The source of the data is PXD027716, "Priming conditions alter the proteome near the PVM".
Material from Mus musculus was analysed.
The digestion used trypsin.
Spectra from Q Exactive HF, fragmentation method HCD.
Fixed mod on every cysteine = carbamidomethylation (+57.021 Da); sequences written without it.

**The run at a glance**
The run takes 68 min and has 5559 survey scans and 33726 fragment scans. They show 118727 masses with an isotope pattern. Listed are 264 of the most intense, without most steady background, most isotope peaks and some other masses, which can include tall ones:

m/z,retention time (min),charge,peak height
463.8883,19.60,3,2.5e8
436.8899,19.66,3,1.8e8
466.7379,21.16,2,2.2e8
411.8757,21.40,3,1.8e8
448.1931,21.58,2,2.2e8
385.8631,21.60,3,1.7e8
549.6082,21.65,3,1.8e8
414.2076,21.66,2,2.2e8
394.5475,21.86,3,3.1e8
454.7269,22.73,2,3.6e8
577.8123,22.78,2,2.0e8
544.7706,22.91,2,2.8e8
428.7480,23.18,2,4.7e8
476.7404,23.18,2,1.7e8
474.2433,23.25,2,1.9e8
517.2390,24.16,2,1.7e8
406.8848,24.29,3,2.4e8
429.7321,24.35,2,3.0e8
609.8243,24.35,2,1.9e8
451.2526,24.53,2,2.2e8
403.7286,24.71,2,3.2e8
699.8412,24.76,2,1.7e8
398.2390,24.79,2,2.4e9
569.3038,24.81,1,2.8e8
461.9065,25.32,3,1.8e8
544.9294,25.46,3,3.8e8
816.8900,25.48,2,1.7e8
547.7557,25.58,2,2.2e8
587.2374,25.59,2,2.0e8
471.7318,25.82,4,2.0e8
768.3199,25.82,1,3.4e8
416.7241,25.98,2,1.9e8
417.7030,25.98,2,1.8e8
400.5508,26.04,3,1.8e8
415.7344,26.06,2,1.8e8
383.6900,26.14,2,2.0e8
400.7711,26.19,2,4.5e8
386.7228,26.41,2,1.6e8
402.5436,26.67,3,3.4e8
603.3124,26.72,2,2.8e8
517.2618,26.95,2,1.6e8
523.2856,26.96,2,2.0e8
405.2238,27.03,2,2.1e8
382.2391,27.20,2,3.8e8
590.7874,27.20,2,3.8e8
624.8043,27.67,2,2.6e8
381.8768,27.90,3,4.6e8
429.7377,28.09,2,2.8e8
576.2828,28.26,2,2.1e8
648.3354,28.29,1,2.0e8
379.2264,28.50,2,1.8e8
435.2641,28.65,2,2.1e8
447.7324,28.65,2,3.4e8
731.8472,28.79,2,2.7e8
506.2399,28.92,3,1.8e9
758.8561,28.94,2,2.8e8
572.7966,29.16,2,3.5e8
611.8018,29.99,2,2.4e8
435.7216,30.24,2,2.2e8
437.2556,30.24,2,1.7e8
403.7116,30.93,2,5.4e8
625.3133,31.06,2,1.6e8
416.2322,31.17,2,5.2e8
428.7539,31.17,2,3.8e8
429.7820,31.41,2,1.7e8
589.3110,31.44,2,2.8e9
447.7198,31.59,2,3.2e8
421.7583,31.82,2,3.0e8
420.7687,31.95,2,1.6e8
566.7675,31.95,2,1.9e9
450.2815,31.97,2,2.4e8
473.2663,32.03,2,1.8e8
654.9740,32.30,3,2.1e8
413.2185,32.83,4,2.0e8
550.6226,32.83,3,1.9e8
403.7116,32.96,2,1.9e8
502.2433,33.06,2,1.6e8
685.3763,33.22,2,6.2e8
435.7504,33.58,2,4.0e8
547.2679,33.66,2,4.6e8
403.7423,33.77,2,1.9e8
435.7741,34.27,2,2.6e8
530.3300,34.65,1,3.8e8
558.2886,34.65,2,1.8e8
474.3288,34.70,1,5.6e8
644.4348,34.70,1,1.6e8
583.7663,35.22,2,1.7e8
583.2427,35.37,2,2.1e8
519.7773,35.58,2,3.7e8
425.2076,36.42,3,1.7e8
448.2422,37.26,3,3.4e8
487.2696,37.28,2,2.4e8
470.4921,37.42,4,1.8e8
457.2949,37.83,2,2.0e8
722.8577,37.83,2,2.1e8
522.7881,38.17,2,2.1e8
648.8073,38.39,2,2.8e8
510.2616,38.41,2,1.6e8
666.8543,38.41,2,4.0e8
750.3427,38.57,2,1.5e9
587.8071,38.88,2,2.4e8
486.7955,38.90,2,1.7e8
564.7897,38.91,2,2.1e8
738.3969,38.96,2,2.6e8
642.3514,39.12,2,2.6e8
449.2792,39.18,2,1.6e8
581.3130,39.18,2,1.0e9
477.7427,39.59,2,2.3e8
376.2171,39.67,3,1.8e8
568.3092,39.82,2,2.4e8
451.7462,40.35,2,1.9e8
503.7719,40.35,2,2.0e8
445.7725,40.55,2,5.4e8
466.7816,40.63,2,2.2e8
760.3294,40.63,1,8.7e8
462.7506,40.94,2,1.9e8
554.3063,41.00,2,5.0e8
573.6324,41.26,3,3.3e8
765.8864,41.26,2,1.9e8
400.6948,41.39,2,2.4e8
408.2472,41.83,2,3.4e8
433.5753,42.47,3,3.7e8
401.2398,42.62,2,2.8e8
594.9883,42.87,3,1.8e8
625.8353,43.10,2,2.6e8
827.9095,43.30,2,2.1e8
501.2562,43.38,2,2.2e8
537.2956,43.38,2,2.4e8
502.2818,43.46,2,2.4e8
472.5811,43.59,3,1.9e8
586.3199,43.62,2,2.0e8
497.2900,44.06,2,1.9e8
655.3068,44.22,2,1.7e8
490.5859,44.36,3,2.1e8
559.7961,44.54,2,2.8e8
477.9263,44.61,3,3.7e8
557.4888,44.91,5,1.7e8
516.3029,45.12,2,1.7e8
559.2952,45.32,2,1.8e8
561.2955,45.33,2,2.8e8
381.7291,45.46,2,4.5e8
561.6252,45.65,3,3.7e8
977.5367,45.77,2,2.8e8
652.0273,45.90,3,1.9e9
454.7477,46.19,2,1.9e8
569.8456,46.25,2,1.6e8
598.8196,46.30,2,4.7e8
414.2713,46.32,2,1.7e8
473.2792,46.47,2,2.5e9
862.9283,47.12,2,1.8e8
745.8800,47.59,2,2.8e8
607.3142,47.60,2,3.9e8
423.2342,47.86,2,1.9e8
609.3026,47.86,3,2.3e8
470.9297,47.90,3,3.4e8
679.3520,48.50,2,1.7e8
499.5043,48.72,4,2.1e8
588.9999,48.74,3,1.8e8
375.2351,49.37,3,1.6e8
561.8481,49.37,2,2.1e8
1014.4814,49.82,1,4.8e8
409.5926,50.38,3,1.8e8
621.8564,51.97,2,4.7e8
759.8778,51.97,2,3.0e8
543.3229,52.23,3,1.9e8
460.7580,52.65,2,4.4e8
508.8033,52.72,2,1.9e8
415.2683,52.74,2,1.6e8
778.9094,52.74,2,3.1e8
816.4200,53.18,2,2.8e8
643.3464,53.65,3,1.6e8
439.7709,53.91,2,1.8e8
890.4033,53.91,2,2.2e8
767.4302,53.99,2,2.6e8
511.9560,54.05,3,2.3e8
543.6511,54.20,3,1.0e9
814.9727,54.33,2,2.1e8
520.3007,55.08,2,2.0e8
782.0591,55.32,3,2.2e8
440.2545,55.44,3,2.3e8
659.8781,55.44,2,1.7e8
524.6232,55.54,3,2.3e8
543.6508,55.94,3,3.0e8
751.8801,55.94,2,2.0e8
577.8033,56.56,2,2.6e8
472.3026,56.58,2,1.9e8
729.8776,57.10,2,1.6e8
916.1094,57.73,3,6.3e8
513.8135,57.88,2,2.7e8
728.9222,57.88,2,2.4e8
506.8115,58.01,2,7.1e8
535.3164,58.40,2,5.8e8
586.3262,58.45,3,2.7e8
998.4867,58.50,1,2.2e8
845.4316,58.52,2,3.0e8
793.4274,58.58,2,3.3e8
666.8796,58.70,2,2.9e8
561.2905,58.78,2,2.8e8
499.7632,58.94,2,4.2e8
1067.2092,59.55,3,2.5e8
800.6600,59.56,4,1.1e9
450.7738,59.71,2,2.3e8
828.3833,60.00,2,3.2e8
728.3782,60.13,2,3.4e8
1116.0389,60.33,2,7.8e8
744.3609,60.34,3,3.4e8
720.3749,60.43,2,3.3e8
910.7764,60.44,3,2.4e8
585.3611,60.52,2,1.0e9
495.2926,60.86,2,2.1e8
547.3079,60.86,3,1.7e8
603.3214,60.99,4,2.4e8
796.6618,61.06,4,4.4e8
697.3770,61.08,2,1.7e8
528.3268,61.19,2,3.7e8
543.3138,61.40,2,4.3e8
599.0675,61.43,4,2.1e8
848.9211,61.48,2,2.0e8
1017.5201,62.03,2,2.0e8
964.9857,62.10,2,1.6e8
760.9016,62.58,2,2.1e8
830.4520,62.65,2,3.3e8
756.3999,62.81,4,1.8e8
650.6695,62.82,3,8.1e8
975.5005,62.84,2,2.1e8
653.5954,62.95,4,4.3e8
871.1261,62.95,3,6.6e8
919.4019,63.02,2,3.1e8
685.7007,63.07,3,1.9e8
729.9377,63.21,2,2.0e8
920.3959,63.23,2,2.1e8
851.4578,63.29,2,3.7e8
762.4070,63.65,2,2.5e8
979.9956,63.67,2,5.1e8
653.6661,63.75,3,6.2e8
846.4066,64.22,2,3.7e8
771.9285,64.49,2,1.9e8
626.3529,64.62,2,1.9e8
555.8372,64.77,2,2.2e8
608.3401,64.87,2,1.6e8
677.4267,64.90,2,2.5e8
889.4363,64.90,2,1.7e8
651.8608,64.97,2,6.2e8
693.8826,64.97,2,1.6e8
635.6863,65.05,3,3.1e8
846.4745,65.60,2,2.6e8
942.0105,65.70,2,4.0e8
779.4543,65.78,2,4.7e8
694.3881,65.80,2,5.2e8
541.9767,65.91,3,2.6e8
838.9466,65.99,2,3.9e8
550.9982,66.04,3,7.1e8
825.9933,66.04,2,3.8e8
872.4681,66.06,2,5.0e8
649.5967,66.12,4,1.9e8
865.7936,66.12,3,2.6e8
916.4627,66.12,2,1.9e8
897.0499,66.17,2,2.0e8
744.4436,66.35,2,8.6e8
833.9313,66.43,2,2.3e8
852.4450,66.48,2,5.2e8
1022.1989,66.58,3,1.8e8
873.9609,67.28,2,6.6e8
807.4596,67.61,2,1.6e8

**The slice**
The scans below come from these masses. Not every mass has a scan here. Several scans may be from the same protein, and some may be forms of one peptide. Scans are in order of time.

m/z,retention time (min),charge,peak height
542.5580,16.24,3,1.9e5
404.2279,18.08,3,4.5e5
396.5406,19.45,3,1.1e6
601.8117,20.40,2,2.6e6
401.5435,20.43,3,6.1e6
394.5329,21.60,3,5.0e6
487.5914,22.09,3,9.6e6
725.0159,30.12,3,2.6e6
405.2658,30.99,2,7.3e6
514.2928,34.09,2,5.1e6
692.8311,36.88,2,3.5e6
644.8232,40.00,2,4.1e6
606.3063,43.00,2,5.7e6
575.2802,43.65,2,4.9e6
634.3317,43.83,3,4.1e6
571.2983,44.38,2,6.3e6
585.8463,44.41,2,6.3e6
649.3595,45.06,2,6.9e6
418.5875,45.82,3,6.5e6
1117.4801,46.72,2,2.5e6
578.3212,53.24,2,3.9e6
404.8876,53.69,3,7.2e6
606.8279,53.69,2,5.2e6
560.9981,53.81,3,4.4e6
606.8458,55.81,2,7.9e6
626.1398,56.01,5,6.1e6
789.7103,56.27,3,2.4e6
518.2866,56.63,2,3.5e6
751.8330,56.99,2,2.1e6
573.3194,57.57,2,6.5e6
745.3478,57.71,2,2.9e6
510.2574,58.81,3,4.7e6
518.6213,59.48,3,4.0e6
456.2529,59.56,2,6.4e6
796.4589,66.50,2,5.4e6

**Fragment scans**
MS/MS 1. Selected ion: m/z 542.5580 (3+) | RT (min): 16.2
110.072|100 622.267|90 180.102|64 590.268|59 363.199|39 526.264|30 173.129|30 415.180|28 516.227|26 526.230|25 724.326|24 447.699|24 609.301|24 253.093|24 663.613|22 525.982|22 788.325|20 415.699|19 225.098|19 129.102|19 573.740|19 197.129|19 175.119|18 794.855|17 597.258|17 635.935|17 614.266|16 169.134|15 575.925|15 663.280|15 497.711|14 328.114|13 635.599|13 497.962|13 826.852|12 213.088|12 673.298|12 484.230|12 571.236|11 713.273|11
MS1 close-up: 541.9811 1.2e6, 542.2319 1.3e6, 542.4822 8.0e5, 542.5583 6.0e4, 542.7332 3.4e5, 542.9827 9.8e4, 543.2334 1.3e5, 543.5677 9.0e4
First choice: TVEDADM(ox)DREDGEK (possible)
From: Anaphase-promoting complex subunit 5 (Anapc5, Q8BTZ4), if the peptide is right
Fragment matches: 129.102 (y1-H2O), 173.129 (a2), 516.227 (b5), 713.273 (y12 2+)

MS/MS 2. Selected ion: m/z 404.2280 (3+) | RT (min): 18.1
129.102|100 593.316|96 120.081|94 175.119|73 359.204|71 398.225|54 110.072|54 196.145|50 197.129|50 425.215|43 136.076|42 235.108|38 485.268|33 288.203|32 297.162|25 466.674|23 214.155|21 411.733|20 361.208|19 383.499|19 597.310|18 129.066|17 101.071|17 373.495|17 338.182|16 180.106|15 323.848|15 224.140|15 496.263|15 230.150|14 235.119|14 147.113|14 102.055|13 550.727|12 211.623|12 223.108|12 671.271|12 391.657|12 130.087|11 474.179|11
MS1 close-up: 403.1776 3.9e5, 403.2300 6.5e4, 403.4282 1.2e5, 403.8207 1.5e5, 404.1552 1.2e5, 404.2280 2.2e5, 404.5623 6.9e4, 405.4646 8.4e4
First choice: QIFTKPHPSR (confident)
From: WD repeat- and FYVE domain-containing protein 4 (Wdfy4, E9Q2M9)
Fragment matches: 101.071 (a1), 110.072 (immonium H), 120.081 (immonium F), 175.119 (y1), 180.106 (y3 2+), 214.155 (a2), 224.140 (b2-H2O), 230.150 (internal TK), 235.119 (internal PH), 297.162 (y5 2+), 323.848 (y8 3+), 359.204 (y3), 361.208 (y6 2+), 398.225 (precursor-H2O 3+), 411.733 (y7 2+), 485.268 (y8 2+), 496.263 (y4), 593.316 (y5)

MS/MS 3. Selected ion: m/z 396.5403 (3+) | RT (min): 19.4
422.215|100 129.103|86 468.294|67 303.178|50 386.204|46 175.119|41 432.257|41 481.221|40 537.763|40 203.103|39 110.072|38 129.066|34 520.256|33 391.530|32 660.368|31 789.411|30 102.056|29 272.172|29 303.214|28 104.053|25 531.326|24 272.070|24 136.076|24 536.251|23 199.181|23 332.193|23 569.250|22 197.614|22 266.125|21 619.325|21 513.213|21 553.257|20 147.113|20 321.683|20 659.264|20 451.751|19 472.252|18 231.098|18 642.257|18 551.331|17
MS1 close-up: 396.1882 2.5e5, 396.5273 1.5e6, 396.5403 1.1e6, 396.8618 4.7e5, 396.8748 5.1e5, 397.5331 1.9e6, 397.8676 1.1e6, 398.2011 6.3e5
First choice: TEDVKM(ox)PVPR (likely); LLEEERDQR (unlikely)
From: WD repeat- and FYVE domain-containing protein 4 (Wdfy4, E9Q2M9), if the peptide is right
Fragment matches, taking the likeliest candidate: 102.056 (immonium E), 104.053 (immonium M), 175.119 (y1), 203.103 (a2), 231.098 (b2), 272.172 (y2), 468.294 (y4), 551.331 (y5-CH4SO)
Likely interfering peptide: QCIEEVEKR (3+), giving 303.214 (y2), 432.257 (y3), 531.326 (y4), 660.368 (y5), 789.411 (y6)

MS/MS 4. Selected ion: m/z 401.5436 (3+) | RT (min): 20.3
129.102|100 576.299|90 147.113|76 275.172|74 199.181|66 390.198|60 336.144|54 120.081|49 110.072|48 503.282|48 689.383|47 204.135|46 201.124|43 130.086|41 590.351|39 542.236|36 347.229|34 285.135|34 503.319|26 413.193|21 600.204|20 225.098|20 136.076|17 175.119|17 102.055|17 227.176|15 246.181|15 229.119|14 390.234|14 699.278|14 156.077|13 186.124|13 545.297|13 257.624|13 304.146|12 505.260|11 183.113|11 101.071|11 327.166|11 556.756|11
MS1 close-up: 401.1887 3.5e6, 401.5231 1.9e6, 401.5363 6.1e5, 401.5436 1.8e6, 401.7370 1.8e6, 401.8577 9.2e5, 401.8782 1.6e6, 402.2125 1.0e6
First choice: FHQEASGVTVK (confident)
From: WD repeat- and FYVE domain-containing protein 4 (Wdfy4, E9Q2M9)
Fragment matches: 101.071 (immonium Q), 102.055 (immonium E), 110.072 (immonium H), 120.081 (immonium F), 129.102 (y1-H2O), 130.086 (y1-NH3), 147.113 (y1), 246.181 (y2), 285.135 (b2), 347.229 (y3), 413.193 (b3), 503.319 (y5), 542.236 (b4), 590.351 (y6)

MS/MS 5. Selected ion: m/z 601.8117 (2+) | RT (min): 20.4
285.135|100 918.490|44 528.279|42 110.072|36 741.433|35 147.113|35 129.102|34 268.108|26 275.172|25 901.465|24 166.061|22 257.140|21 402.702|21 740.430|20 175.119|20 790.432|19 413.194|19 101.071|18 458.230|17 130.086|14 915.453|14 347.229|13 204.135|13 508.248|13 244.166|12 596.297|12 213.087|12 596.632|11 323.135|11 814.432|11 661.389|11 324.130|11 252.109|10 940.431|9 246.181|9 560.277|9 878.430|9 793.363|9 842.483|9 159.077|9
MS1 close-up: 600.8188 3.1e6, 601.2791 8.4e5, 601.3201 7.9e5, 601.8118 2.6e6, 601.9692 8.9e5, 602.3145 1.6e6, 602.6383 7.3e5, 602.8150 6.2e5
The same neutral mass as scan 4, at another charge and at about the same time. Shared peaks include that scan's b2, b3, y1, y2 and y3.
First choice: FHQEASGVTVK (confident)
From: WD repeat- and FYVE domain-containing protein 4 (Wdfy4, E9Q2M9)
Fragment matches: 101.071 (immonium Q), 110.072 (immonium H), 129.102 (y1-H2O), 130.086 (y1-NH3), 147.113 (y1), 159.077 (internal AS), 246.181 (y2), 257.140 (a2), 285.135 (b2), 347.229 (y3), 413.194 (b3), 528.279 (y10 2+), 661.389 (y7), 790.432 (y8), 901.465 (y9-NH3), 918.490 (y9)

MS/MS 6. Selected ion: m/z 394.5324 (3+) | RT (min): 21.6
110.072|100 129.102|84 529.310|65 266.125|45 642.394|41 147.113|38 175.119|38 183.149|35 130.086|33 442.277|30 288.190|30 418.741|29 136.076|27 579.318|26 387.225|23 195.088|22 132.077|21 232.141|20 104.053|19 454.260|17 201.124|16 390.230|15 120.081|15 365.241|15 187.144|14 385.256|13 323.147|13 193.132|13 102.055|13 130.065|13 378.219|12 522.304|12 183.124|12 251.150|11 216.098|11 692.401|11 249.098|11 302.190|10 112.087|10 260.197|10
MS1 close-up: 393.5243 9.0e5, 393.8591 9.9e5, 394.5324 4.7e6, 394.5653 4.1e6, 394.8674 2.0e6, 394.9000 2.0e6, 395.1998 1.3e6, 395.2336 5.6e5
First choice: NCAGHLSGPLR (confident)
From: WD repeat- and FYVE domain-containing protein 4 (Wdfy4, E9Q2M9)
Fragment matches: 110.072 (immonium H), 112.087 (immonium R-NH3), 175.119 (y1), 193.132 (y3 2+), 266.125 (internal AGH), 385.256 (y3), 390.230 (y7 2+), 418.741 (y8 2+), 442.277 (y4), 454.260 (y9 2+), 529.310 (y5), 642.394 (y6)

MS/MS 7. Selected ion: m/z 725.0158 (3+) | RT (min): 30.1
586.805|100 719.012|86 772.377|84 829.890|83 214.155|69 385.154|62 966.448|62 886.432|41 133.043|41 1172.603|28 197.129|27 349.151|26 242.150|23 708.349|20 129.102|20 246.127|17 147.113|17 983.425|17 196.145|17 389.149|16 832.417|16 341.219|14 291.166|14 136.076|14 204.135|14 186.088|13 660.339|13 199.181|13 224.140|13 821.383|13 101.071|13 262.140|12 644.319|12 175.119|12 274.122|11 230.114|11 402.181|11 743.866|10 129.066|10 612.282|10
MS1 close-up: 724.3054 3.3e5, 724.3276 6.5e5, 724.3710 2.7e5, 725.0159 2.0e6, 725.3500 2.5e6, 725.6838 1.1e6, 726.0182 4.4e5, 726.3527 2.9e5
First choice: QICLDGAQDPSRPAGSQTSGK (confident)
From: WD repeat- and FYVE domain-containing protein 4 (Wdfy4, E9Q2M9)
Fragment matches: 101.071 (a1), 129.066 (internal GA), 129.102 (y1-H2O), 133.043 (immonium C(cam)), 147.113 (y1), 204.135 (y2), 214.155 (a2), 224.140 (b2-H2O), 230.114 (internal QT), 242.150 (b2), 246.127 (internal IC-CO), 274.122 (internal IC), 291.166 (y3), 385.154 (b3-NH3), 389.149 (internal CLD), 402.181 (b3), 586.805 (y12 2+), 612.282 (b5-H2O), 644.319 (y13 2+), 708.349 (y14 2+), 719.012 (precursor-H2O 3+), 743.866 (y15 2+), 772.377 (y16 2+), 821.383 (y17-NH3 2+), 829.890 (y17 2+), 832.417 (y9), 886.432 (y18 2+), 966.448 (y19 2+), 983.425 (b9-H2O), 1172.603 (y12)

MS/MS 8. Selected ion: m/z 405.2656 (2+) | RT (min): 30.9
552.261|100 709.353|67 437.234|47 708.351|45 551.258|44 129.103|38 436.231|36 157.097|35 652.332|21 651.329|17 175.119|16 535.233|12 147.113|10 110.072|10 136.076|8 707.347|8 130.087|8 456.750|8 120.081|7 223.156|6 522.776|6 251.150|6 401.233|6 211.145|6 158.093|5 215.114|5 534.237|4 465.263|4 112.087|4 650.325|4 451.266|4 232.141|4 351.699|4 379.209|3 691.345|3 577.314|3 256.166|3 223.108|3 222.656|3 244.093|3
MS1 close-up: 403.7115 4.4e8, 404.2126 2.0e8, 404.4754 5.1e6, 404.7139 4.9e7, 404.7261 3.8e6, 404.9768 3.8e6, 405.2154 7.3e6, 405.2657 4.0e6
First choice: HLLSLVK (probable)
From: WD repeat- and FYVE domain-containing protein 4 (Wdfy4, E9Q2M9)
Fragment matches: 110.072 (immonium H), 129.103 (y1-H2O), 130.087 (y1-NH3), 147.113 (y1), 223.156 (a2), 251.150 (b2), 451.266 (b4)

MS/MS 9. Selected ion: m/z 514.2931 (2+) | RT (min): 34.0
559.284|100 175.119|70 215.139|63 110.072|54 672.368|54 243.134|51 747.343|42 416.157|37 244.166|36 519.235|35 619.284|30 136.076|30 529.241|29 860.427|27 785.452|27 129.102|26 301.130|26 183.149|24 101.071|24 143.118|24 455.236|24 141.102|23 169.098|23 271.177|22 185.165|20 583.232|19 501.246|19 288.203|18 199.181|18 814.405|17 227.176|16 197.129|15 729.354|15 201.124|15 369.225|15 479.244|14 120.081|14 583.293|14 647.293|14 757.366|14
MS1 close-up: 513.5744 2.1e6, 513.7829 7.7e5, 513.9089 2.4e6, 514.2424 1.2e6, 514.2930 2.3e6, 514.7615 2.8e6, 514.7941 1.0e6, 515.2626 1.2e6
First choice: ELLLGGSNPK (probable)
From: WD repeat- and FYVE domain-containing protein 4 (Wdfy4, E9Q2M9)
Fragment matches: 129.102 (y1-H2O), 215.139 (a2), 243.134 (b2), 244.166 (y2), 559.284 (y6), 672.368 (y7), 785.452 (y8)

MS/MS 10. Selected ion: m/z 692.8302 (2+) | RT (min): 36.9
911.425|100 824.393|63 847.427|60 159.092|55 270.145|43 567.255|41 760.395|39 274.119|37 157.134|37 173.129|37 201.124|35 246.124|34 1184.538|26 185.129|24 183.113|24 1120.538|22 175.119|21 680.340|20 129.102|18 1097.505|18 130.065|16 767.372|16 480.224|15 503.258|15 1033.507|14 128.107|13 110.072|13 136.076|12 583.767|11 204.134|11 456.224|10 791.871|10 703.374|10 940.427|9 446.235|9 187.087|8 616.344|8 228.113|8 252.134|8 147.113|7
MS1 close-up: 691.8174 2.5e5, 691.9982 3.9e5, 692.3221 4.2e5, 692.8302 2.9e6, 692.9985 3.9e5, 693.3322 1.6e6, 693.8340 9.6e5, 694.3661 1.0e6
First choice: VTSWSGSLSSAM(ox)R (confident)
From: WD repeat- and FYVE domain-containing protein 4 (Wdfy4, E9Q2M9)
Fragment matches: 159.092 (immonium W), 173.129 (a2), 175.119 (y1), 183.113 (b2-H2O), 201.124 (b2), 246.124 (internal SW-CO), 270.145 (b3-H2O), 274.119 (internal SW), 480.224 (y4), 503.258 (y5-CH4SO), 567.255 (y5), 583.767 (y11-H2O 2+), 616.344 (y6-CH4SO), 680.340 (y6), 703.374 (y7-CH4SO), 760.395 (y8-CH4SO), 767.372 (y7), 824.393 (y8), 847.427 (y9-CH4SO), 911.425 (y9), 1033.507 (y10-CH4SO), 1097.505 (y10), 1120.538 (y11-CH4SO), 1184.538 (y11)

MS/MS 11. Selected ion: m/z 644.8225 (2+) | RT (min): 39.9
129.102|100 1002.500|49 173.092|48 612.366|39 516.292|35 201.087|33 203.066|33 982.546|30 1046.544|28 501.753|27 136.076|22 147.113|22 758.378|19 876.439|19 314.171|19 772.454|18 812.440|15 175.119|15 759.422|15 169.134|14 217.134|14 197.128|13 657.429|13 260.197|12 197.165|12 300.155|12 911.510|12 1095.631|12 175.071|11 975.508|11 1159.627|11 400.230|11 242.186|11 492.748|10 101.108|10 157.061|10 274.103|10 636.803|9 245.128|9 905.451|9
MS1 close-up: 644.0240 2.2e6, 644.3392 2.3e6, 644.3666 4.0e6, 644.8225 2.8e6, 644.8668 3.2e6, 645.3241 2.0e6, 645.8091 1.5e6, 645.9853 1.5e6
First choice: SDADQDGNLLLK (probable)
From: WD repeat- and FYVE domain-containing protein 4 (Wdfy4, E9Q2M9)
Fragment matches: 101.108 (immonium K), 129.102 (y1-H2O), 147.113 (y1), 175.071 (a2), 203.066 (b2), 260.197 (y2), 274.103 (b3), 657.429 (y6), 772.454 (y7)
Likely interfering peptide: KLAVNM(ox)VPFPR (2+), giving 175.119 (y1), 242.186 (b2), 516.292 (y4), 876.439 (y7), 975.508 (y8), 1046.544 (y9), 1159.627 (y10)

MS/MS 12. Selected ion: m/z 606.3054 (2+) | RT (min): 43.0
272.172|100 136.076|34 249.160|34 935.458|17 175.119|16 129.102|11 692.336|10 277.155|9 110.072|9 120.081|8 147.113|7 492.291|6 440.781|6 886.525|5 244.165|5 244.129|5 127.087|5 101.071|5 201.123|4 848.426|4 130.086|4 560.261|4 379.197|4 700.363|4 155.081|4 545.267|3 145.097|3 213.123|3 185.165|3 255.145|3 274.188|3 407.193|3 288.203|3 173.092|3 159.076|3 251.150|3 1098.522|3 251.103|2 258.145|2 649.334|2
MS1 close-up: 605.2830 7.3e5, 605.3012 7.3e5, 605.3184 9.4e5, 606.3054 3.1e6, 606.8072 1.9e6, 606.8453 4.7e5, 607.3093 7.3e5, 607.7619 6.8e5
First choice: IYSGVFSADPR (confident)
From: WD repeat- and FYVE domain-containing protein 4 (Wdfy4, E9Q2M9)
Fragment matches: 120.081 (immonium F), 136.076 (immonium Y), 159.076 (internal SA), 175.119 (y1), 244.129 (internal SGV), 249.160 (a2), 251.103 (internal YS), 255.145 (y2-NH3), 272.172 (y2), 277.155 (b2), 407.193 (internal YSGV), 545.267 (y5), 649.334 (b6-H2O), 692.336 (y6), 848.426 (y8), 935.458 (y9), 1098.522 (y10)

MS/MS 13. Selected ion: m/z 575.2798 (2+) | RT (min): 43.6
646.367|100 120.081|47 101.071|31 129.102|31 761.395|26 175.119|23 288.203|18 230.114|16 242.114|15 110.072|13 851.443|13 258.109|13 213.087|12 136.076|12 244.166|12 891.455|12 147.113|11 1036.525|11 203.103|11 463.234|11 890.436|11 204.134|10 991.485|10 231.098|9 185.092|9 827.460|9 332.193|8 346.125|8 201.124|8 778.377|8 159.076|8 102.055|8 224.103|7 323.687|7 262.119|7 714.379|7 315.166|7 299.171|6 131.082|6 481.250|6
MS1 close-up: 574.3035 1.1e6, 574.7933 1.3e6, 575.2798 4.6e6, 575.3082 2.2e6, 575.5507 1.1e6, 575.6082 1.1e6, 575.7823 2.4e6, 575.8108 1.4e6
First choice: GTTEDPFNLR (confident)
From: WD repeat- and FYVE domain-containing protein 4 (Wdfy4, E9Q2M9)
Fragment matches: 102.055 (immonium E), 120.081 (immonium F), 131.082 (a2), 159.076 (b2), 175.119 (y1), 185.092 (internal DP-CO), 203.103 (internal TT), 213.087 (internal DP), 231.098 (internal TE), 242.114 (b3-H2O), 262.119 (internal FN), 288.203 (y2), 323.687 (y5 2+), 346.125 (internal TED), 646.367 (y5), 761.395 (y6), 890.436 (y7), 991.485 (y8)

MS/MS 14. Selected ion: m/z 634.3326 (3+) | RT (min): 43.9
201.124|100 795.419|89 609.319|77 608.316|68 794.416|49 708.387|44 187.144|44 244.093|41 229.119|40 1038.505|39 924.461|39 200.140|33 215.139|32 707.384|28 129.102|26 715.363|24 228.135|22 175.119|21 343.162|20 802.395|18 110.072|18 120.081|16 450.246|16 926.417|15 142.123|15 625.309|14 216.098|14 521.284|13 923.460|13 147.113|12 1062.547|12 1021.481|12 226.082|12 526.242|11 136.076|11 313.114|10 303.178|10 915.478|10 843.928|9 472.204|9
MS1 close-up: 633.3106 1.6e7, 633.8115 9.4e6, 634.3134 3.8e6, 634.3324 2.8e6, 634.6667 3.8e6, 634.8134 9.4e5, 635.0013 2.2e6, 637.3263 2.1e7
First choice: ITPYHQVFLSPNEEVK (probable)
From: WD repeat- and FYVE domain-containing protein 4 (Wdfy4, E9Q2M9)
Fragment matches: 110.072 (immonium H), 120.081 (immonium F), 129.102 (y1-H2O), 136.076 (immonium Y), 147.113 (y1), 187.144 (a2), 215.139 (b2), 715.363 (y6), 802.395 (y7), 843.928 (y14 2+), 915.478 (y8), 1062.547 (y9)
Likely interfering peptide: DLNESVSAFQR (2+), giving 175.119 (y1), 229.119 (b2), 303.178 (y2), 343.162 (b3), 450.246 (y3), 472.204 (b4), 521.284 (y4), 608.316 (y5), 707.384 (y6), 794.416 (y7), 923.460 (y8)

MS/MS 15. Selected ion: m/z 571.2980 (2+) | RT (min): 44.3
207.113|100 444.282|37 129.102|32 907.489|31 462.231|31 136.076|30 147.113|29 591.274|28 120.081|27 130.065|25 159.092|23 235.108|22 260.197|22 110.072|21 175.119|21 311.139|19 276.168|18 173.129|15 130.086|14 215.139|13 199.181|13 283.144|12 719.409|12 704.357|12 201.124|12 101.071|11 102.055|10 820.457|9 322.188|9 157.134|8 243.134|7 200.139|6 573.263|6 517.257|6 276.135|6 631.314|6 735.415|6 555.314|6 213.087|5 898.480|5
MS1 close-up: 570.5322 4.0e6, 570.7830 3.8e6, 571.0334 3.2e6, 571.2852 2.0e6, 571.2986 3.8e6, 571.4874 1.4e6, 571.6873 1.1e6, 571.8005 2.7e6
First choice: SFSTFQPSLK (confident)
From: WD repeat- and FYVE domain-containing protein 4 (Wdfy4, E9Q2M9)
Fragment matches: 101.071 (immonium Q), 120.081 (immonium F), 129.102 (y1-H2O), 130.086 (y1-NH3), 147.113 (y1), 173.129 (internal SL-CO), 201.124 (internal SL), 207.113 (a2), 235.108 (b2), 260.197 (y2), 276.135 (internal FQ), 444.282 (y4), 555.314 (y5-NH3), 719.409 (y6), 820.457 (y7), 907.489 (y8)

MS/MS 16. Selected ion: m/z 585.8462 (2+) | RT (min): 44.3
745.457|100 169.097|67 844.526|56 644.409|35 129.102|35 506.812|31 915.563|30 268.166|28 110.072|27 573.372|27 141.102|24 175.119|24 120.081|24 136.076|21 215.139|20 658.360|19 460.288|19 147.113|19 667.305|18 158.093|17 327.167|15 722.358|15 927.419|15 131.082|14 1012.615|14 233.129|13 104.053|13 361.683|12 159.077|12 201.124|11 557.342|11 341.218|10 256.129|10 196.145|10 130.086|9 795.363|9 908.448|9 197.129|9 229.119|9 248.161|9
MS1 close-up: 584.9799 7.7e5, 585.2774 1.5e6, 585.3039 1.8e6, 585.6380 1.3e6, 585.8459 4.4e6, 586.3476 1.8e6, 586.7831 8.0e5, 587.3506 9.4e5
First choice: ASPAVTALAITR (confident)
From: WD repeat- and FYVE domain-containing protein 4 (Wdfy4, E9Q2M9)
Fragment matches: 131.082 (a2), 141.102 (internal PA-CO), 158.093 (y1-NH3), 159.077 (b2), 169.097 (internal PA), 175.119 (y1), 197.129 (internal IT-H2O), 201.124 (internal VT), 215.139 (internal IT), 256.129 (b3), 268.166 (internal PAV), 327.167 (b4), 460.288 (y4), 506.812 (y10 2+), 573.372 (y5), 644.409 (y6), 745.457 (y7), 844.526 (y8), 915.563 (y9), 1012.615 (y10)

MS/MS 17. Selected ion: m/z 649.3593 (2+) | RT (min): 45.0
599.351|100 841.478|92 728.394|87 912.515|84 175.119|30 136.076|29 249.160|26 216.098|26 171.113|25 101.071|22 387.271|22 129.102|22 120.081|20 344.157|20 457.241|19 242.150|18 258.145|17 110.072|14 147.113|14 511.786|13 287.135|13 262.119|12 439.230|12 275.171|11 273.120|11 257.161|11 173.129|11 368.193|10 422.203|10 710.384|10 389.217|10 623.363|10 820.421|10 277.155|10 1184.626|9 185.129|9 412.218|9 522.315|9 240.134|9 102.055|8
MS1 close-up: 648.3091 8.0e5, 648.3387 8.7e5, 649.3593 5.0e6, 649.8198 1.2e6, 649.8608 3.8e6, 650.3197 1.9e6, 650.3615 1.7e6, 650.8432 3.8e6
First choice: LGSQAIEPDVLR (confident)
From: WD repeat- and FYVE domain-containing protein 4 (Wdfy4, E9Q2M9)
Fragment matches: 101.071 (immonium Q), 102.055 (immonium E), 171.113 (b2), 175.119 (y1), 185.129 (internal AI), 216.098 (internal SQ), 240.134 (b3-H2O), 258.145 (b3), 273.120 (internal GSQ), 287.135 (internal SQA), 344.157 (internal GSQA), 368.193 (b4-H2O), 387.271 (y3), 439.230 (b5-H2O), 457.241 (b5), 511.786 (y9-H2O 2+), 599.351 (y5), 710.384 (y6-H2O), 728.394 (y6), 841.478 (y7), 912.515 (y8), 1184.626 (y11)

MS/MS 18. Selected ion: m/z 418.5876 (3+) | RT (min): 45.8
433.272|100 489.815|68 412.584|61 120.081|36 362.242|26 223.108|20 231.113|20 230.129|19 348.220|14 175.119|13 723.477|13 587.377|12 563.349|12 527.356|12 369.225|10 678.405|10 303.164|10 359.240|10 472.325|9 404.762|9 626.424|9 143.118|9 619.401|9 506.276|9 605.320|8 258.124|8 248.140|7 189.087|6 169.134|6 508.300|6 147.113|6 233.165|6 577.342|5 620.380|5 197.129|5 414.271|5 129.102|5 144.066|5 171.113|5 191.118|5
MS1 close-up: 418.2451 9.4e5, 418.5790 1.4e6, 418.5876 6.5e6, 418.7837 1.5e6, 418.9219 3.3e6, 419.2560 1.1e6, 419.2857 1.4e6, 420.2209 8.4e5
First choice: QFLGLGIRPPR (confident)
From: WD repeat- and FYVE domain-containing protein 4 (Wdfy4, E9Q2M9)
Fragment matches: 120.081 (immonium F), 143.118 (internal LG-CO), 171.113 (internal LG), 175.119 (y1), 248.140 (a2), 258.124 (b2-H2O), 348.220 (y6 2+), 369.225 (y3), 404.762 (y7 2+), 412.584 (precursor-H2O 3+), 433.272 (y8 2+), 489.815 (y9 2+), 508.300 (y4-NH3), 563.349 (y10 2+), 678.405 (y6-NH3)

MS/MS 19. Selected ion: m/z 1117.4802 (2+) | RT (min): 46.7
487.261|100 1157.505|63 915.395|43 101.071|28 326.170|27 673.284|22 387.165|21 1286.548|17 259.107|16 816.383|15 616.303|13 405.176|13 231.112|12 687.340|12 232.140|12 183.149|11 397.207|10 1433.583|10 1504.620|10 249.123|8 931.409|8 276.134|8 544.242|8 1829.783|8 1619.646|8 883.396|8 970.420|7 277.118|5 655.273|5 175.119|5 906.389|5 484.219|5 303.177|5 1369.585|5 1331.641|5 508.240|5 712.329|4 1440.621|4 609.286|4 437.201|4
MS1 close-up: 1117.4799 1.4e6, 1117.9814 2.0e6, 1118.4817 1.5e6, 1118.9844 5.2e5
First choice: EFQPLDAM(ox)EPEDEAEPSAGR (confident)
From: WD repeat- and FYVE domain-containing protein 4 (Wdfy4, E9Q2M9)
Fragment matches: 101.071 (immonium Q), 175.119 (y1), 232.140 (y2), 249.123 (a2), 259.107 (b2-H2O), 276.134 (internal FQ), 277.118 (b2), 303.177 (y3), 326.170 (internal PLD), 387.165 (b3-H2O), 397.207 (internal PLDA), 405.176 (b3), 484.219 (b4-H2O), 487.261 (y5), 544.242 (internal PLDAM(ox)), 616.303 (y6), 673.284 (internal PLDAM(ox)E), 687.340 (y7), 712.329 (b6-H2O), 816.383 (y8), 883.396 (y17-CH4SO 2+), 906.389 (y17-H2O 2+), 915.395 (y17 2+), 931.409 (y9), 970.420 (y18-H2O 2+), 1157.505 (y11), 1286.548 (y12), 1369.585 (y13-CH4SO), 1433.583 (y13), 1440.621 (y14-CH4SO), 1504.620 (y14), 1619.646 (y15), 1829.783 (y17)

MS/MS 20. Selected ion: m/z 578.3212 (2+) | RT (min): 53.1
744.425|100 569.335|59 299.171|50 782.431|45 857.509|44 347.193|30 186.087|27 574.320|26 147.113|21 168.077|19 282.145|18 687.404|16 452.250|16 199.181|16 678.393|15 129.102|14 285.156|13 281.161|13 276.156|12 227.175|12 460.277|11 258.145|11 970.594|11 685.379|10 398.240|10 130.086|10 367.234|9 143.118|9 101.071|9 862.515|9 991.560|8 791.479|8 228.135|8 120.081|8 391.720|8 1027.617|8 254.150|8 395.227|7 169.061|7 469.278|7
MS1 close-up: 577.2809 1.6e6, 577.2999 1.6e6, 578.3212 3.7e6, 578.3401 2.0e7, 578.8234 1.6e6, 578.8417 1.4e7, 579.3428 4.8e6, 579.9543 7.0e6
First choice: LLM(ox)PPLWNR (probable)
From: WD repeat- and FYVE domain-containing protein 4 (Wdfy4, E9Q2M9)
Fragment matches: 199.181 (a2), 227.175 (b2), 391.720 (y6 2+), 685.379 (y5), 782.431 (y6)
Likely interfering peptide: QGLLGINIAEK (2+), giving 147.113 (y1), 186.087 (b2), 276.156 (y2), 299.171 (b3), 347.193 (y3), 460.277 (y4), 469.278 (b5), 574.320 (y5), 687.404 (y6), 744.425 (y7), 857.509 (y8), 970.594 (y9), 1027.617 (y10)

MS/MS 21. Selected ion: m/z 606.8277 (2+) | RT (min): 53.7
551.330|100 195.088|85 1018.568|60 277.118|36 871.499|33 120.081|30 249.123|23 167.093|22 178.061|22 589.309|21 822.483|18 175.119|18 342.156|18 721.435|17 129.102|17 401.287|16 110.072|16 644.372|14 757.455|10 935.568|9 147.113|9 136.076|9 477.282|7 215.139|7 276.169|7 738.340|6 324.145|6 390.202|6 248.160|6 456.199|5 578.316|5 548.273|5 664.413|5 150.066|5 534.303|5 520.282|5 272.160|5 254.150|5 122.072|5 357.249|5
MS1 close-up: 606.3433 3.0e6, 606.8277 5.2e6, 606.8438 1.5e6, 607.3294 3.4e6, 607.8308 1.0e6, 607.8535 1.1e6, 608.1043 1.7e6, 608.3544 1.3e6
First choice: GHFNIQDLLR (confident)
From: WD repeat- and FYVE domain-containing protein 4 (Wdfy4, E9Q2M9)
Fragment matches: 110.072 (immonium H), 120.081 (immonium F), 167.093 (a2), 175.119 (y1), 195.088 (b2), 324.145 (b3-H2O), 342.156 (b3), 401.287 (y3), 456.199 (b4), 578.316 (y9 2+), 644.372 (y5), 757.455 (y6), 871.499 (y7), 1018.568 (y8)

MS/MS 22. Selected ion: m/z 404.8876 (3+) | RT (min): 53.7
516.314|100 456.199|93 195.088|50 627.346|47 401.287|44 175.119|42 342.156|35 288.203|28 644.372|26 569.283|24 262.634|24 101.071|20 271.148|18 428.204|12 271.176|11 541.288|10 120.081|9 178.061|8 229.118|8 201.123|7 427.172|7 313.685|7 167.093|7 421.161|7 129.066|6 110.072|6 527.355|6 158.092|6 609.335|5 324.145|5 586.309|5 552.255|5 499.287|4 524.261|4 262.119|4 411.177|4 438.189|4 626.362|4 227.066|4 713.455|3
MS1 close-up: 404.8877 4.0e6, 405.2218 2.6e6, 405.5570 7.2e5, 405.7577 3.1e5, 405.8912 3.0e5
The same neutral mass as scan 21, at another charge and at about the same time. Shared peaks include that scan's b2, b3, b4, y1, y3 and y5.
First choice: GHFNIQDLLR (confident)
From: WD repeat- and FYVE domain-containing protein 4 (Wdfy4, E9Q2M9)
Fragment matches: 101.071 (immonium Q), 110.072 (immonium H), 120.081 (immonium F), 158.092 (y1-NH3), 167.093 (a2), 175.119 (y1), 195.088 (b2), 201.123 (internal DL-CO), 229.118 (internal DL), 262.119 (internal FN), 271.176 (y2-NH3), 288.203 (y2), 313.685 (y5-H2O 2+), 324.145 (b3-H2O), 342.156 (b3), 401.287 (y3), 428.204 (a4), 438.189 (b4-H2O), 456.199 (b4), 499.287 (y4-NH3), 516.314 (y4), 541.288 (a5), 552.255 (b5-NH3), 569.283 (b5), 626.362 (y5-H2O), 627.346 (y5-NH3), 644.372 (y5)

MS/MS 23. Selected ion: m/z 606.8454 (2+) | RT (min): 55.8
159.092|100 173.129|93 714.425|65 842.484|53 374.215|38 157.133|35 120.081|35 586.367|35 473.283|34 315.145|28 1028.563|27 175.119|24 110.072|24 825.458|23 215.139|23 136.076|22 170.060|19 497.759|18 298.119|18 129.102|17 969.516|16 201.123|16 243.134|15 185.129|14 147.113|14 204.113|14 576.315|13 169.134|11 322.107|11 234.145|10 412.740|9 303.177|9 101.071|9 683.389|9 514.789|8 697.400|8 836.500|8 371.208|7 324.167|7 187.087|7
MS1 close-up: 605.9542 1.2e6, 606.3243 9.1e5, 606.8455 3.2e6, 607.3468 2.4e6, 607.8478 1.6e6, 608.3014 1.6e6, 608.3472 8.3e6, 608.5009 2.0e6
First choice: ALWQQLVAQR (confident)
From: WD repeat- and FYVE domain-containing protein 4 (Wdfy4, E9Q2M9)
Fragment matches: 101.071 (immonium Q), 157.133 (a2), 159.092 (immonium W), 175.119 (y1), 185.129 (b2), 303.177 (y2), 315.145 (internal WQ), 371.208 (b3), 374.215 (y3), 473.283 (y4), 514.789 (y8 2+), 586.367 (y5), 697.400 (y6-NH3), 714.425 (y6), 825.458 (y7-NH3), 842.484 (y7), 1028.563 (y8)

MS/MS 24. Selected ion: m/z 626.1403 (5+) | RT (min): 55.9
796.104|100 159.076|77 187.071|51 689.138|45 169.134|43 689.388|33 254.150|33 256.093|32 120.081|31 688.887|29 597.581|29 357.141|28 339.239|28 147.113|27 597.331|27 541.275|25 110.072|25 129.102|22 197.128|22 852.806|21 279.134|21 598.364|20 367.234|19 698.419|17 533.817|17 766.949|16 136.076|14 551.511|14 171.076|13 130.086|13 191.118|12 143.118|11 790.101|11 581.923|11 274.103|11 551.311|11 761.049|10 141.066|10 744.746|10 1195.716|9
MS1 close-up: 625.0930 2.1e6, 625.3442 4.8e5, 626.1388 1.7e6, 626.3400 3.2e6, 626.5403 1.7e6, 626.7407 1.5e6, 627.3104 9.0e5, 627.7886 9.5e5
First choice: DASTPVGLPGHSQSFLHSLPALRPSQVTVK (probable)
From: WD repeat- and FYVE domain-containing protein 4 (Wdfy4, E9Q2M9)
Fragment matches: 110.072 (immonium H), 120.081 (immonium F), 129.102 (y1-H2O), 130.086 (y1-NH3), 147.113 (y1), 159.076 (a2), 169.134 (internal PV-CO), 187.071 (b2), 197.128 (internal PV), 254.150 (internal PVG), 256.093 (b3-H2O), 274.103 (b3), 357.141 (b4-H2O), 367.234 (internal PVGL), 598.364 (y11 2+), 698.419 (y13 2+), 744.746 (y20 3+), 766.949 (y14 2+), 796.104 (y22 3+), 852.806 (y24 3+), 1195.716 (y11)

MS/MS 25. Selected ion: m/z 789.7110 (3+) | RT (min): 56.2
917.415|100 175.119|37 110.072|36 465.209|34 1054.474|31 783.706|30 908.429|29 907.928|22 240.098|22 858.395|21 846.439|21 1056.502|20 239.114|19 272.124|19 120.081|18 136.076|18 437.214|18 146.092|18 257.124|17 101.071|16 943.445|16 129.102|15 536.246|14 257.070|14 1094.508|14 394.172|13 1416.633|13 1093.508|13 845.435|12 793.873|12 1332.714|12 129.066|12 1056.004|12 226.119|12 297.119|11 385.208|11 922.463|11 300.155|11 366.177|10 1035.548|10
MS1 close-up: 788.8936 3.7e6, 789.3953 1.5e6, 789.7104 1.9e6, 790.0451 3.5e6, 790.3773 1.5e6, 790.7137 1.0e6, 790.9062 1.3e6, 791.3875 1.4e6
First choice: QQGPAAVEAVNTFHPYFYGDR (probable)
From: WD repeat- and FYVE domain-containing protein 4 (Wdfy4, E9Q2M9)
Fragment matches: 101.071 (a1), 110.072 (immonium H), 120.081 (immonium F), 136.076 (immonium Y), 175.119 (y1), 226.119 (internal GPA), 239.114 (b2-H2O), 240.098 (b2-NH3), 257.124 (b2), 297.119 (b3-NH3), 300.155 (internal AVE), 394.172 (b4-NH3), 465.209 (b5-NH3), 536.246 (b6-NH3), 783.706 (precursor-H2O 3+), 793.873 (y13 2+), 858.395 (y14 2+), 907.928 (y15 2+), 908.429 (y15 2+ iso1), 917.415 (y7), 943.445 (y16 2+), 1054.474 (y8), 1056.004 (y19 2+), 1056.502 (y19 2+ iso1), 1416.633 (y11)

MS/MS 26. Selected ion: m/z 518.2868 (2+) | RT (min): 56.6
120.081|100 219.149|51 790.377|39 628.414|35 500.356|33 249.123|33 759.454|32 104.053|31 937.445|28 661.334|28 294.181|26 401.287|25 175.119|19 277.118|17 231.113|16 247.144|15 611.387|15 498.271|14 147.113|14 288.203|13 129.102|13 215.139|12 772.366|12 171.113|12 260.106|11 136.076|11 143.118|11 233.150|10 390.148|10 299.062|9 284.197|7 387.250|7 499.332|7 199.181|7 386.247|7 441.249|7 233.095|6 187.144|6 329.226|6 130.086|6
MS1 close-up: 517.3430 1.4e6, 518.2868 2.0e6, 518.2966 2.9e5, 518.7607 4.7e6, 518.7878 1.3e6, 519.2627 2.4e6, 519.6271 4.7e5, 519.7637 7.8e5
First choice: EFMQVLLR (confident)
From: WD repeat- and FYVE domain-containing protein 4 (Wdfy4, E9Q2M9)
Fragment matches: 104.053 (immonium M), 120.081 (immonium F), 175.119 (y1), 249.123 (a2), 260.106 (internal MQ), 277.118 (b2), 288.203 (y2), 390.148 (b3-H2O), 401.287 (y3), 500.356 (y4), 611.387 (y5-NH3), 628.414 (y5), 759.454 (y6)
Likely interfering peptide: VFEYGFFK (2+), giving 147.113 (y1), 247.144 (b2), 294.181 (y2), 441.249 (y3), 498.271 (y4), 661.334 (y5), 790.377 (y6), 937.445 (y7)

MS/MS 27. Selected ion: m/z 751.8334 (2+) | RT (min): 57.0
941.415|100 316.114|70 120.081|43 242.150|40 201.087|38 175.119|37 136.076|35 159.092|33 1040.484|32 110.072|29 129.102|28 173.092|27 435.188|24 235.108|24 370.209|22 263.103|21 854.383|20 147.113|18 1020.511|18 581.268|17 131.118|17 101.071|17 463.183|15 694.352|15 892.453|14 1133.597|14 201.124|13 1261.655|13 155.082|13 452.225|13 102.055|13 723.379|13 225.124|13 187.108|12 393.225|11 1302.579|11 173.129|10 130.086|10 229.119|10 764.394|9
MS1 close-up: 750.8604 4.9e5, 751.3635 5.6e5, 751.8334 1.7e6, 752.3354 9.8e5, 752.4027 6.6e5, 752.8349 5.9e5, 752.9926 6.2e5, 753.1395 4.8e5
First choice: AEDFVSCIENYR (confident)
From: WD repeat- and FYVE domain-containing protein 4 (Wdfy4, E9Q2M9)
Fragment matches: 102.055 (immonium E), 120.081 (immonium F), 136.076 (immonium Y), 173.092 (a2), 175.119 (y1), 187.108 (internal VS), 201.087 (b2), 235.108 (internal DF-CO), 263.103 (internal DF), 316.114 (b3), 435.188 (a4), 452.225 (y3), 463.183 (b4), 581.268 (y4), 694.352 (y5), 854.383 (y6), 941.415 (y7), 1040.484 (y8), 1302.579 (y10)

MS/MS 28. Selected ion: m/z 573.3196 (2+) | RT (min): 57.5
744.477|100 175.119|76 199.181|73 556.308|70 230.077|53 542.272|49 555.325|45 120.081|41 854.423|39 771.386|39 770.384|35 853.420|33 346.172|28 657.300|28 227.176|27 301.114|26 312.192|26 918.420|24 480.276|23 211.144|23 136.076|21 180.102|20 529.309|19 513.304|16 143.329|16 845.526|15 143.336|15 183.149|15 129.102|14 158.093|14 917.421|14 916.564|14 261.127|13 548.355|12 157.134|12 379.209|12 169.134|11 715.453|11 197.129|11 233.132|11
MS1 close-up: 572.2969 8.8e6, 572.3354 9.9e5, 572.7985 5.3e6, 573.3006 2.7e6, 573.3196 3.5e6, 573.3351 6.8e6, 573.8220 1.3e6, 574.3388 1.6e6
First choice: DNATPVFLLR (confident)
From: WD repeat- and FYVE domain-containing protein 4 (Wdfy4, E9Q2M9)
Fragment matches: 120.081 (immonium F), 158.093 (y1-NH3), 175.119 (y1), 230.077 (b2), 301.114 (b3), 548.355 (y4), 744.477 (y6), 845.526 (y7), 916.564 (y8)
Likely interfering peptide: LLM(ox)LDYGFR (2+), giving 227.176 (b2), 379.209 (y3), 542.272 (y4), 657.300 (y5), 770.384 (y6), 917.421 (y7)

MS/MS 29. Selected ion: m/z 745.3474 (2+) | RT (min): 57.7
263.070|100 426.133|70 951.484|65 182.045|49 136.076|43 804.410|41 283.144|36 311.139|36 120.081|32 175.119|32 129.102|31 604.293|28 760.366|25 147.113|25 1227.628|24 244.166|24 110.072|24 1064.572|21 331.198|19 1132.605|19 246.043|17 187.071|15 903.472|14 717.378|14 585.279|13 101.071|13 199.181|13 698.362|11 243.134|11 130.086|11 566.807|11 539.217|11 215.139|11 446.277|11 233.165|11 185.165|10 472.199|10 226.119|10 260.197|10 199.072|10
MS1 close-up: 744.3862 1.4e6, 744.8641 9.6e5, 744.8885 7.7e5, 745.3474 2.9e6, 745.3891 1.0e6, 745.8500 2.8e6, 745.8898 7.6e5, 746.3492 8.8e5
First choice: DM(ox)YLFSLGSESPK (confident)
From: WD repeat- and FYVE domain-containing protein 4 (Wdfy4, E9Q2M9)
Fragment matches: 120.081 (immonium F), 129.102 (y1-H2O), 130.086 (y1-NH3), 136.076 (immonium Y), 147.113 (y1), 199.072 (b2-CH4SO), 244.166 (y2), 263.070 (b2), 331.198 (y3), 426.133 (b3), 539.217 (b4), 604.293 (y6), 717.378 (y7), 804.410 (y8), 951.484 (y9), 1064.572 (y10), 1227.628 (y11)

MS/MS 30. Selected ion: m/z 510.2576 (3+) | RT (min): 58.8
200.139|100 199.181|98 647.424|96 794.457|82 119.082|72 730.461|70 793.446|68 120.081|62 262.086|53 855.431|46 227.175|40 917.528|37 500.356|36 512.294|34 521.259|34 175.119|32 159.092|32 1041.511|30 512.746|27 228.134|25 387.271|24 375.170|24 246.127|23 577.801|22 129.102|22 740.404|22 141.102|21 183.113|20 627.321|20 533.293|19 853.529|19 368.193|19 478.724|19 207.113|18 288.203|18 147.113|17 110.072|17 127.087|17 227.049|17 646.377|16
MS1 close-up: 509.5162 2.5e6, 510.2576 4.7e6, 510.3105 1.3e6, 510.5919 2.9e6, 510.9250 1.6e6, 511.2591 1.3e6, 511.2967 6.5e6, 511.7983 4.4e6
First choice: TCILWDLDHLSR (confident)
From: WD repeat- and FYVE domain-containing protein 4 (Wdfy4, E9Q2M9)
Fragment matches: 110.072 (immonium H), 159.092 (immonium W), 175.119 (y1), 262.086 (b2), 375.170 (b3), 512.294 (y4), 512.746 (y8-NH3 2+), 521.259 (y8 2+), 577.801 (y9 2+), 627.321 (y5), 740.404 (y6), 855.431 (y7), 1041.511 (y8)

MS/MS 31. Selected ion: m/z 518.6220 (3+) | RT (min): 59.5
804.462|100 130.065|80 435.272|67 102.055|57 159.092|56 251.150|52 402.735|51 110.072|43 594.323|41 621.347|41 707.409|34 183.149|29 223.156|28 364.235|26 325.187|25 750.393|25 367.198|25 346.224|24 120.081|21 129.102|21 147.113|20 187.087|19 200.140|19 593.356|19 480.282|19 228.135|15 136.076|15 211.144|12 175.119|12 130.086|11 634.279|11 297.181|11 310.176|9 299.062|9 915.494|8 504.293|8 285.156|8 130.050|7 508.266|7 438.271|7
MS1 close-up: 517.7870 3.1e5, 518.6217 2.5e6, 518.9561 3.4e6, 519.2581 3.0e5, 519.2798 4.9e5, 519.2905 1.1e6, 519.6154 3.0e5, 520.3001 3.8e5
First choice: HLLAWEPLNLGYK (confident)
From: WD repeat- and FYVE domain-containing protein 4 (Wdfy4, E9Q2M9)
Fragment matches: 102.055 (immonium E), 110.072 (immonium H), 129.102 (y1-H2O), 130.086 (y1-NH3), 136.076 (immonium Y), 147.113 (y1), 159.092 (immonium W), 183.149 (internal PL-CO), 200.140 (internal LN-CO), 211.144 (internal PL), 223.156 (a2), 228.135 (internal LN), 251.150 (b2), 285.156 (internal NLG), 310.176 (y2), 325.187 (internal PLN), 346.224 (b3-H2O), 364.235 (b3), 367.198 (y3), 402.735 (y7 2+), 435.272 (b4), 438.271 (internal PLNL), 480.282 (y4), 593.356 (a5), 594.323 (y5), 621.347 (b5), 707.409 (y6), 750.393 (b6), 804.462 (y7), 915.494 (y8-H2O)

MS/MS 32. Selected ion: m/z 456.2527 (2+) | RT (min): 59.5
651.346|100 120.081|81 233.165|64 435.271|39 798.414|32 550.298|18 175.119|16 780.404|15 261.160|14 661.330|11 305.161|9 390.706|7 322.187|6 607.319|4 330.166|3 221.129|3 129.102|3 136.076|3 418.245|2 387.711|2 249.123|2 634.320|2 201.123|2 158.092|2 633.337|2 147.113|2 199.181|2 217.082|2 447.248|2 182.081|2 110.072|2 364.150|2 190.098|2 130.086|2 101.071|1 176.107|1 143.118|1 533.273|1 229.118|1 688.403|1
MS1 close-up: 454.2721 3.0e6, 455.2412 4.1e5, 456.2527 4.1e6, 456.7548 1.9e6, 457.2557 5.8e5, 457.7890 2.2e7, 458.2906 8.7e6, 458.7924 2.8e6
First choice: LFTDIFR (confident)
From: WD repeat- and FYVE domain-containing protein 4 (Wdfy4, E9Q2M9)
Fragment matches: 120.081 (immonium F), 158.092 (y1-NH3), 175.119 (y1), 201.123 (internal DI-CO), 217.082 (internal TD), 221.129 (internal FT-CO), 229.118 (internal DI), 233.165 (a2), 249.123 (internal FT), 261.160 (b2), 305.161 (y2-NH3), 322.187 (y2), 330.166 (internal TDI), 364.150 (internal FTD), 390.706 (y6-H2O 2+), 418.245 (y3-NH3), 435.271 (y3), 447.248 (precursor-H2O 2+), 533.273 (y4-NH3), 550.298 (y4), 633.337 (y5-H2O), 634.320 (y5-NH3), 651.346 (y5), 780.404 (y6-H2O), 798.414 (y6)

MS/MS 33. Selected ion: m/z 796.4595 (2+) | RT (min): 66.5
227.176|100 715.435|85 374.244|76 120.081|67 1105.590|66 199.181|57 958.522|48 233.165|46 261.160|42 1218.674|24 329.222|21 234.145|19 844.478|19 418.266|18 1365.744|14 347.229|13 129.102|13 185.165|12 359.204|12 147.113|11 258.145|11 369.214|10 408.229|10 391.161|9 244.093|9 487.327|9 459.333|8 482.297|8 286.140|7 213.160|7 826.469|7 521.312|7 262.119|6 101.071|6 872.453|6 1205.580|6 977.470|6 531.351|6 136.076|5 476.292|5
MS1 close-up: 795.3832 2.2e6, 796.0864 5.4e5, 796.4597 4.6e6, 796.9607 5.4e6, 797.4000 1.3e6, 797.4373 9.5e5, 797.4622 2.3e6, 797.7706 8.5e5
First choice: LLFLFNEPSLALSK (confident)
From: WD repeat- and FYVE domain-containing protein 4 (Wdfy4, E9Q2M9)
Fragment matches: 120.081 (immonium F), 129.102 (y1-H2O), 147.113 (y1), 199.181 (a2), 227.176 (b2), 233.165 (internal LF-CO), 234.145 (y2), 244.093 (internal NE), 261.160 (internal LF), 262.119 (internal FN), 329.222 (y3-H2O), 347.229 (y3), 369.214 (internal PSLA), 374.244 (b3), 391.161 (internal FNE), 408.229 (internal FLF), 418.266 (y4), 459.333 (a4), 482.297 (internal PSLAL), 487.327 (b4), 521.312 (internal LFLF), 531.351 (y5), 715.435 (y7), 826.469 (y8-H2O), 844.478 (y8), 958.522 (y9), 1105.590 (y10), 1218.674 (y11), 1365.744 (y12)

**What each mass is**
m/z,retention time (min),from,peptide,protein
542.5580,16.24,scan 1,TVEDADM(ox)DREDGEK (uncertain),"Anapc5, if the peptide is right"
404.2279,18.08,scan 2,QIFTKPHPSR,Wdfy4
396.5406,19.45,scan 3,TEDVKM(ox)PVPR (uncertain),"Wdfy4, if the peptide is right"
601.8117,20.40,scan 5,FHQEASGVTVK,Wdfy4
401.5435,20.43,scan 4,FHQEASGVTVK,Wdfy4
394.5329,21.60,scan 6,NCAGHLSGPLR,Wdfy4
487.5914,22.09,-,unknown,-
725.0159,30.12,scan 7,QICLDGAQDPSRPAGSQTSGK,Wdfy4
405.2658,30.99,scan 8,HLLSLVK,Wdfy4
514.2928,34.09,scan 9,ELLLGGSNPK,Wdfy4
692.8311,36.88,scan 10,VTSWSGSLSSAM(ox)R,Wdfy4
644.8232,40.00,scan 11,SDADQDGNLLLK,Wdfy4
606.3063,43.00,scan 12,IYSGVFSADPR,Wdfy4
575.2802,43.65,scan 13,GTTEDPFNLR,Wdfy4
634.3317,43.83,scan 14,ITPYHQVFLSPNEEVK,Wdfy4
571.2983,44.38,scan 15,SFSTFQPSLK,Wdfy4
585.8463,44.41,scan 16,ASPAVTALAITR,Wdfy4
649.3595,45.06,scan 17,LGSQAIEPDVLR,Wdfy4
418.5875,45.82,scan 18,QFLGLGIRPPR,Wdfy4
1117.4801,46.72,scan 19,EFQPLDAM(ox)EPEDEAEPSAGR,Wdfy4
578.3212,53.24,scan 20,LLM(ox)PPLWNR,Wdfy4
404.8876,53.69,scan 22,GHFNIQDLLR,Wdfy4
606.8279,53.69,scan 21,GHFNIQDLLR,Wdfy4
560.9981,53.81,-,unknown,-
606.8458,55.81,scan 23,ALWQQLVAQR,Wdfy4
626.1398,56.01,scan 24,DASTPVGLPGHSQSFLHSLPALRPSQVTVK,Wdfy4
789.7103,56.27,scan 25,QQGPAAVEAVNTFHPYFYGDR,Wdfy4
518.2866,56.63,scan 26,EFMQVLLR,Wdfy4
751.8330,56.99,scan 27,AEDFVSCIENYR,Wdfy4
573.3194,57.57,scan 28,DNATPVFLLR,Wdfy4
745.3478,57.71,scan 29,DM(ox)YLFSLGSESPK,Wdfy4
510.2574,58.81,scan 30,TCILWDLDHLSR,Wdfy4
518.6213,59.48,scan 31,HLLAWEPLNLGYK,Wdfy4
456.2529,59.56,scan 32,LFTDIFR,Wdfy4
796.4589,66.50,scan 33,LLFLFNEPSLALSK,Wdfy4

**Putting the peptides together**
- Scans 2, 4, 5, 6, 7, 8, 9, 10, 11, 12, 13, 14, 15, 16, 17, 18, 19, 20, 21, 22, 23, 24, 25, 26, 27, 28, 29, 30, 31, 32 and 33: 29 peptides of WD repeat- and FYVE domain-containing protein 4 (Wdfy4, E9Q2M9). These scans cover residues 131-142, 371-381, 499-505, 862-868, 911-933, 1121-1140, 1318-1338, 1506-1519, 1533-1542, 1560-1580, 1869-1886, 1965-1975, 2080-2095, 2118-2127, 2188-2200, 2214-2225, 2297-2309, 2506-2515, 2518-2527, 2762-2782, 2810-2819, 2831-2873, 2894-2902, 3004-3015 and 3151-3162 of its 3183 residues. Scan 3 may belong here too.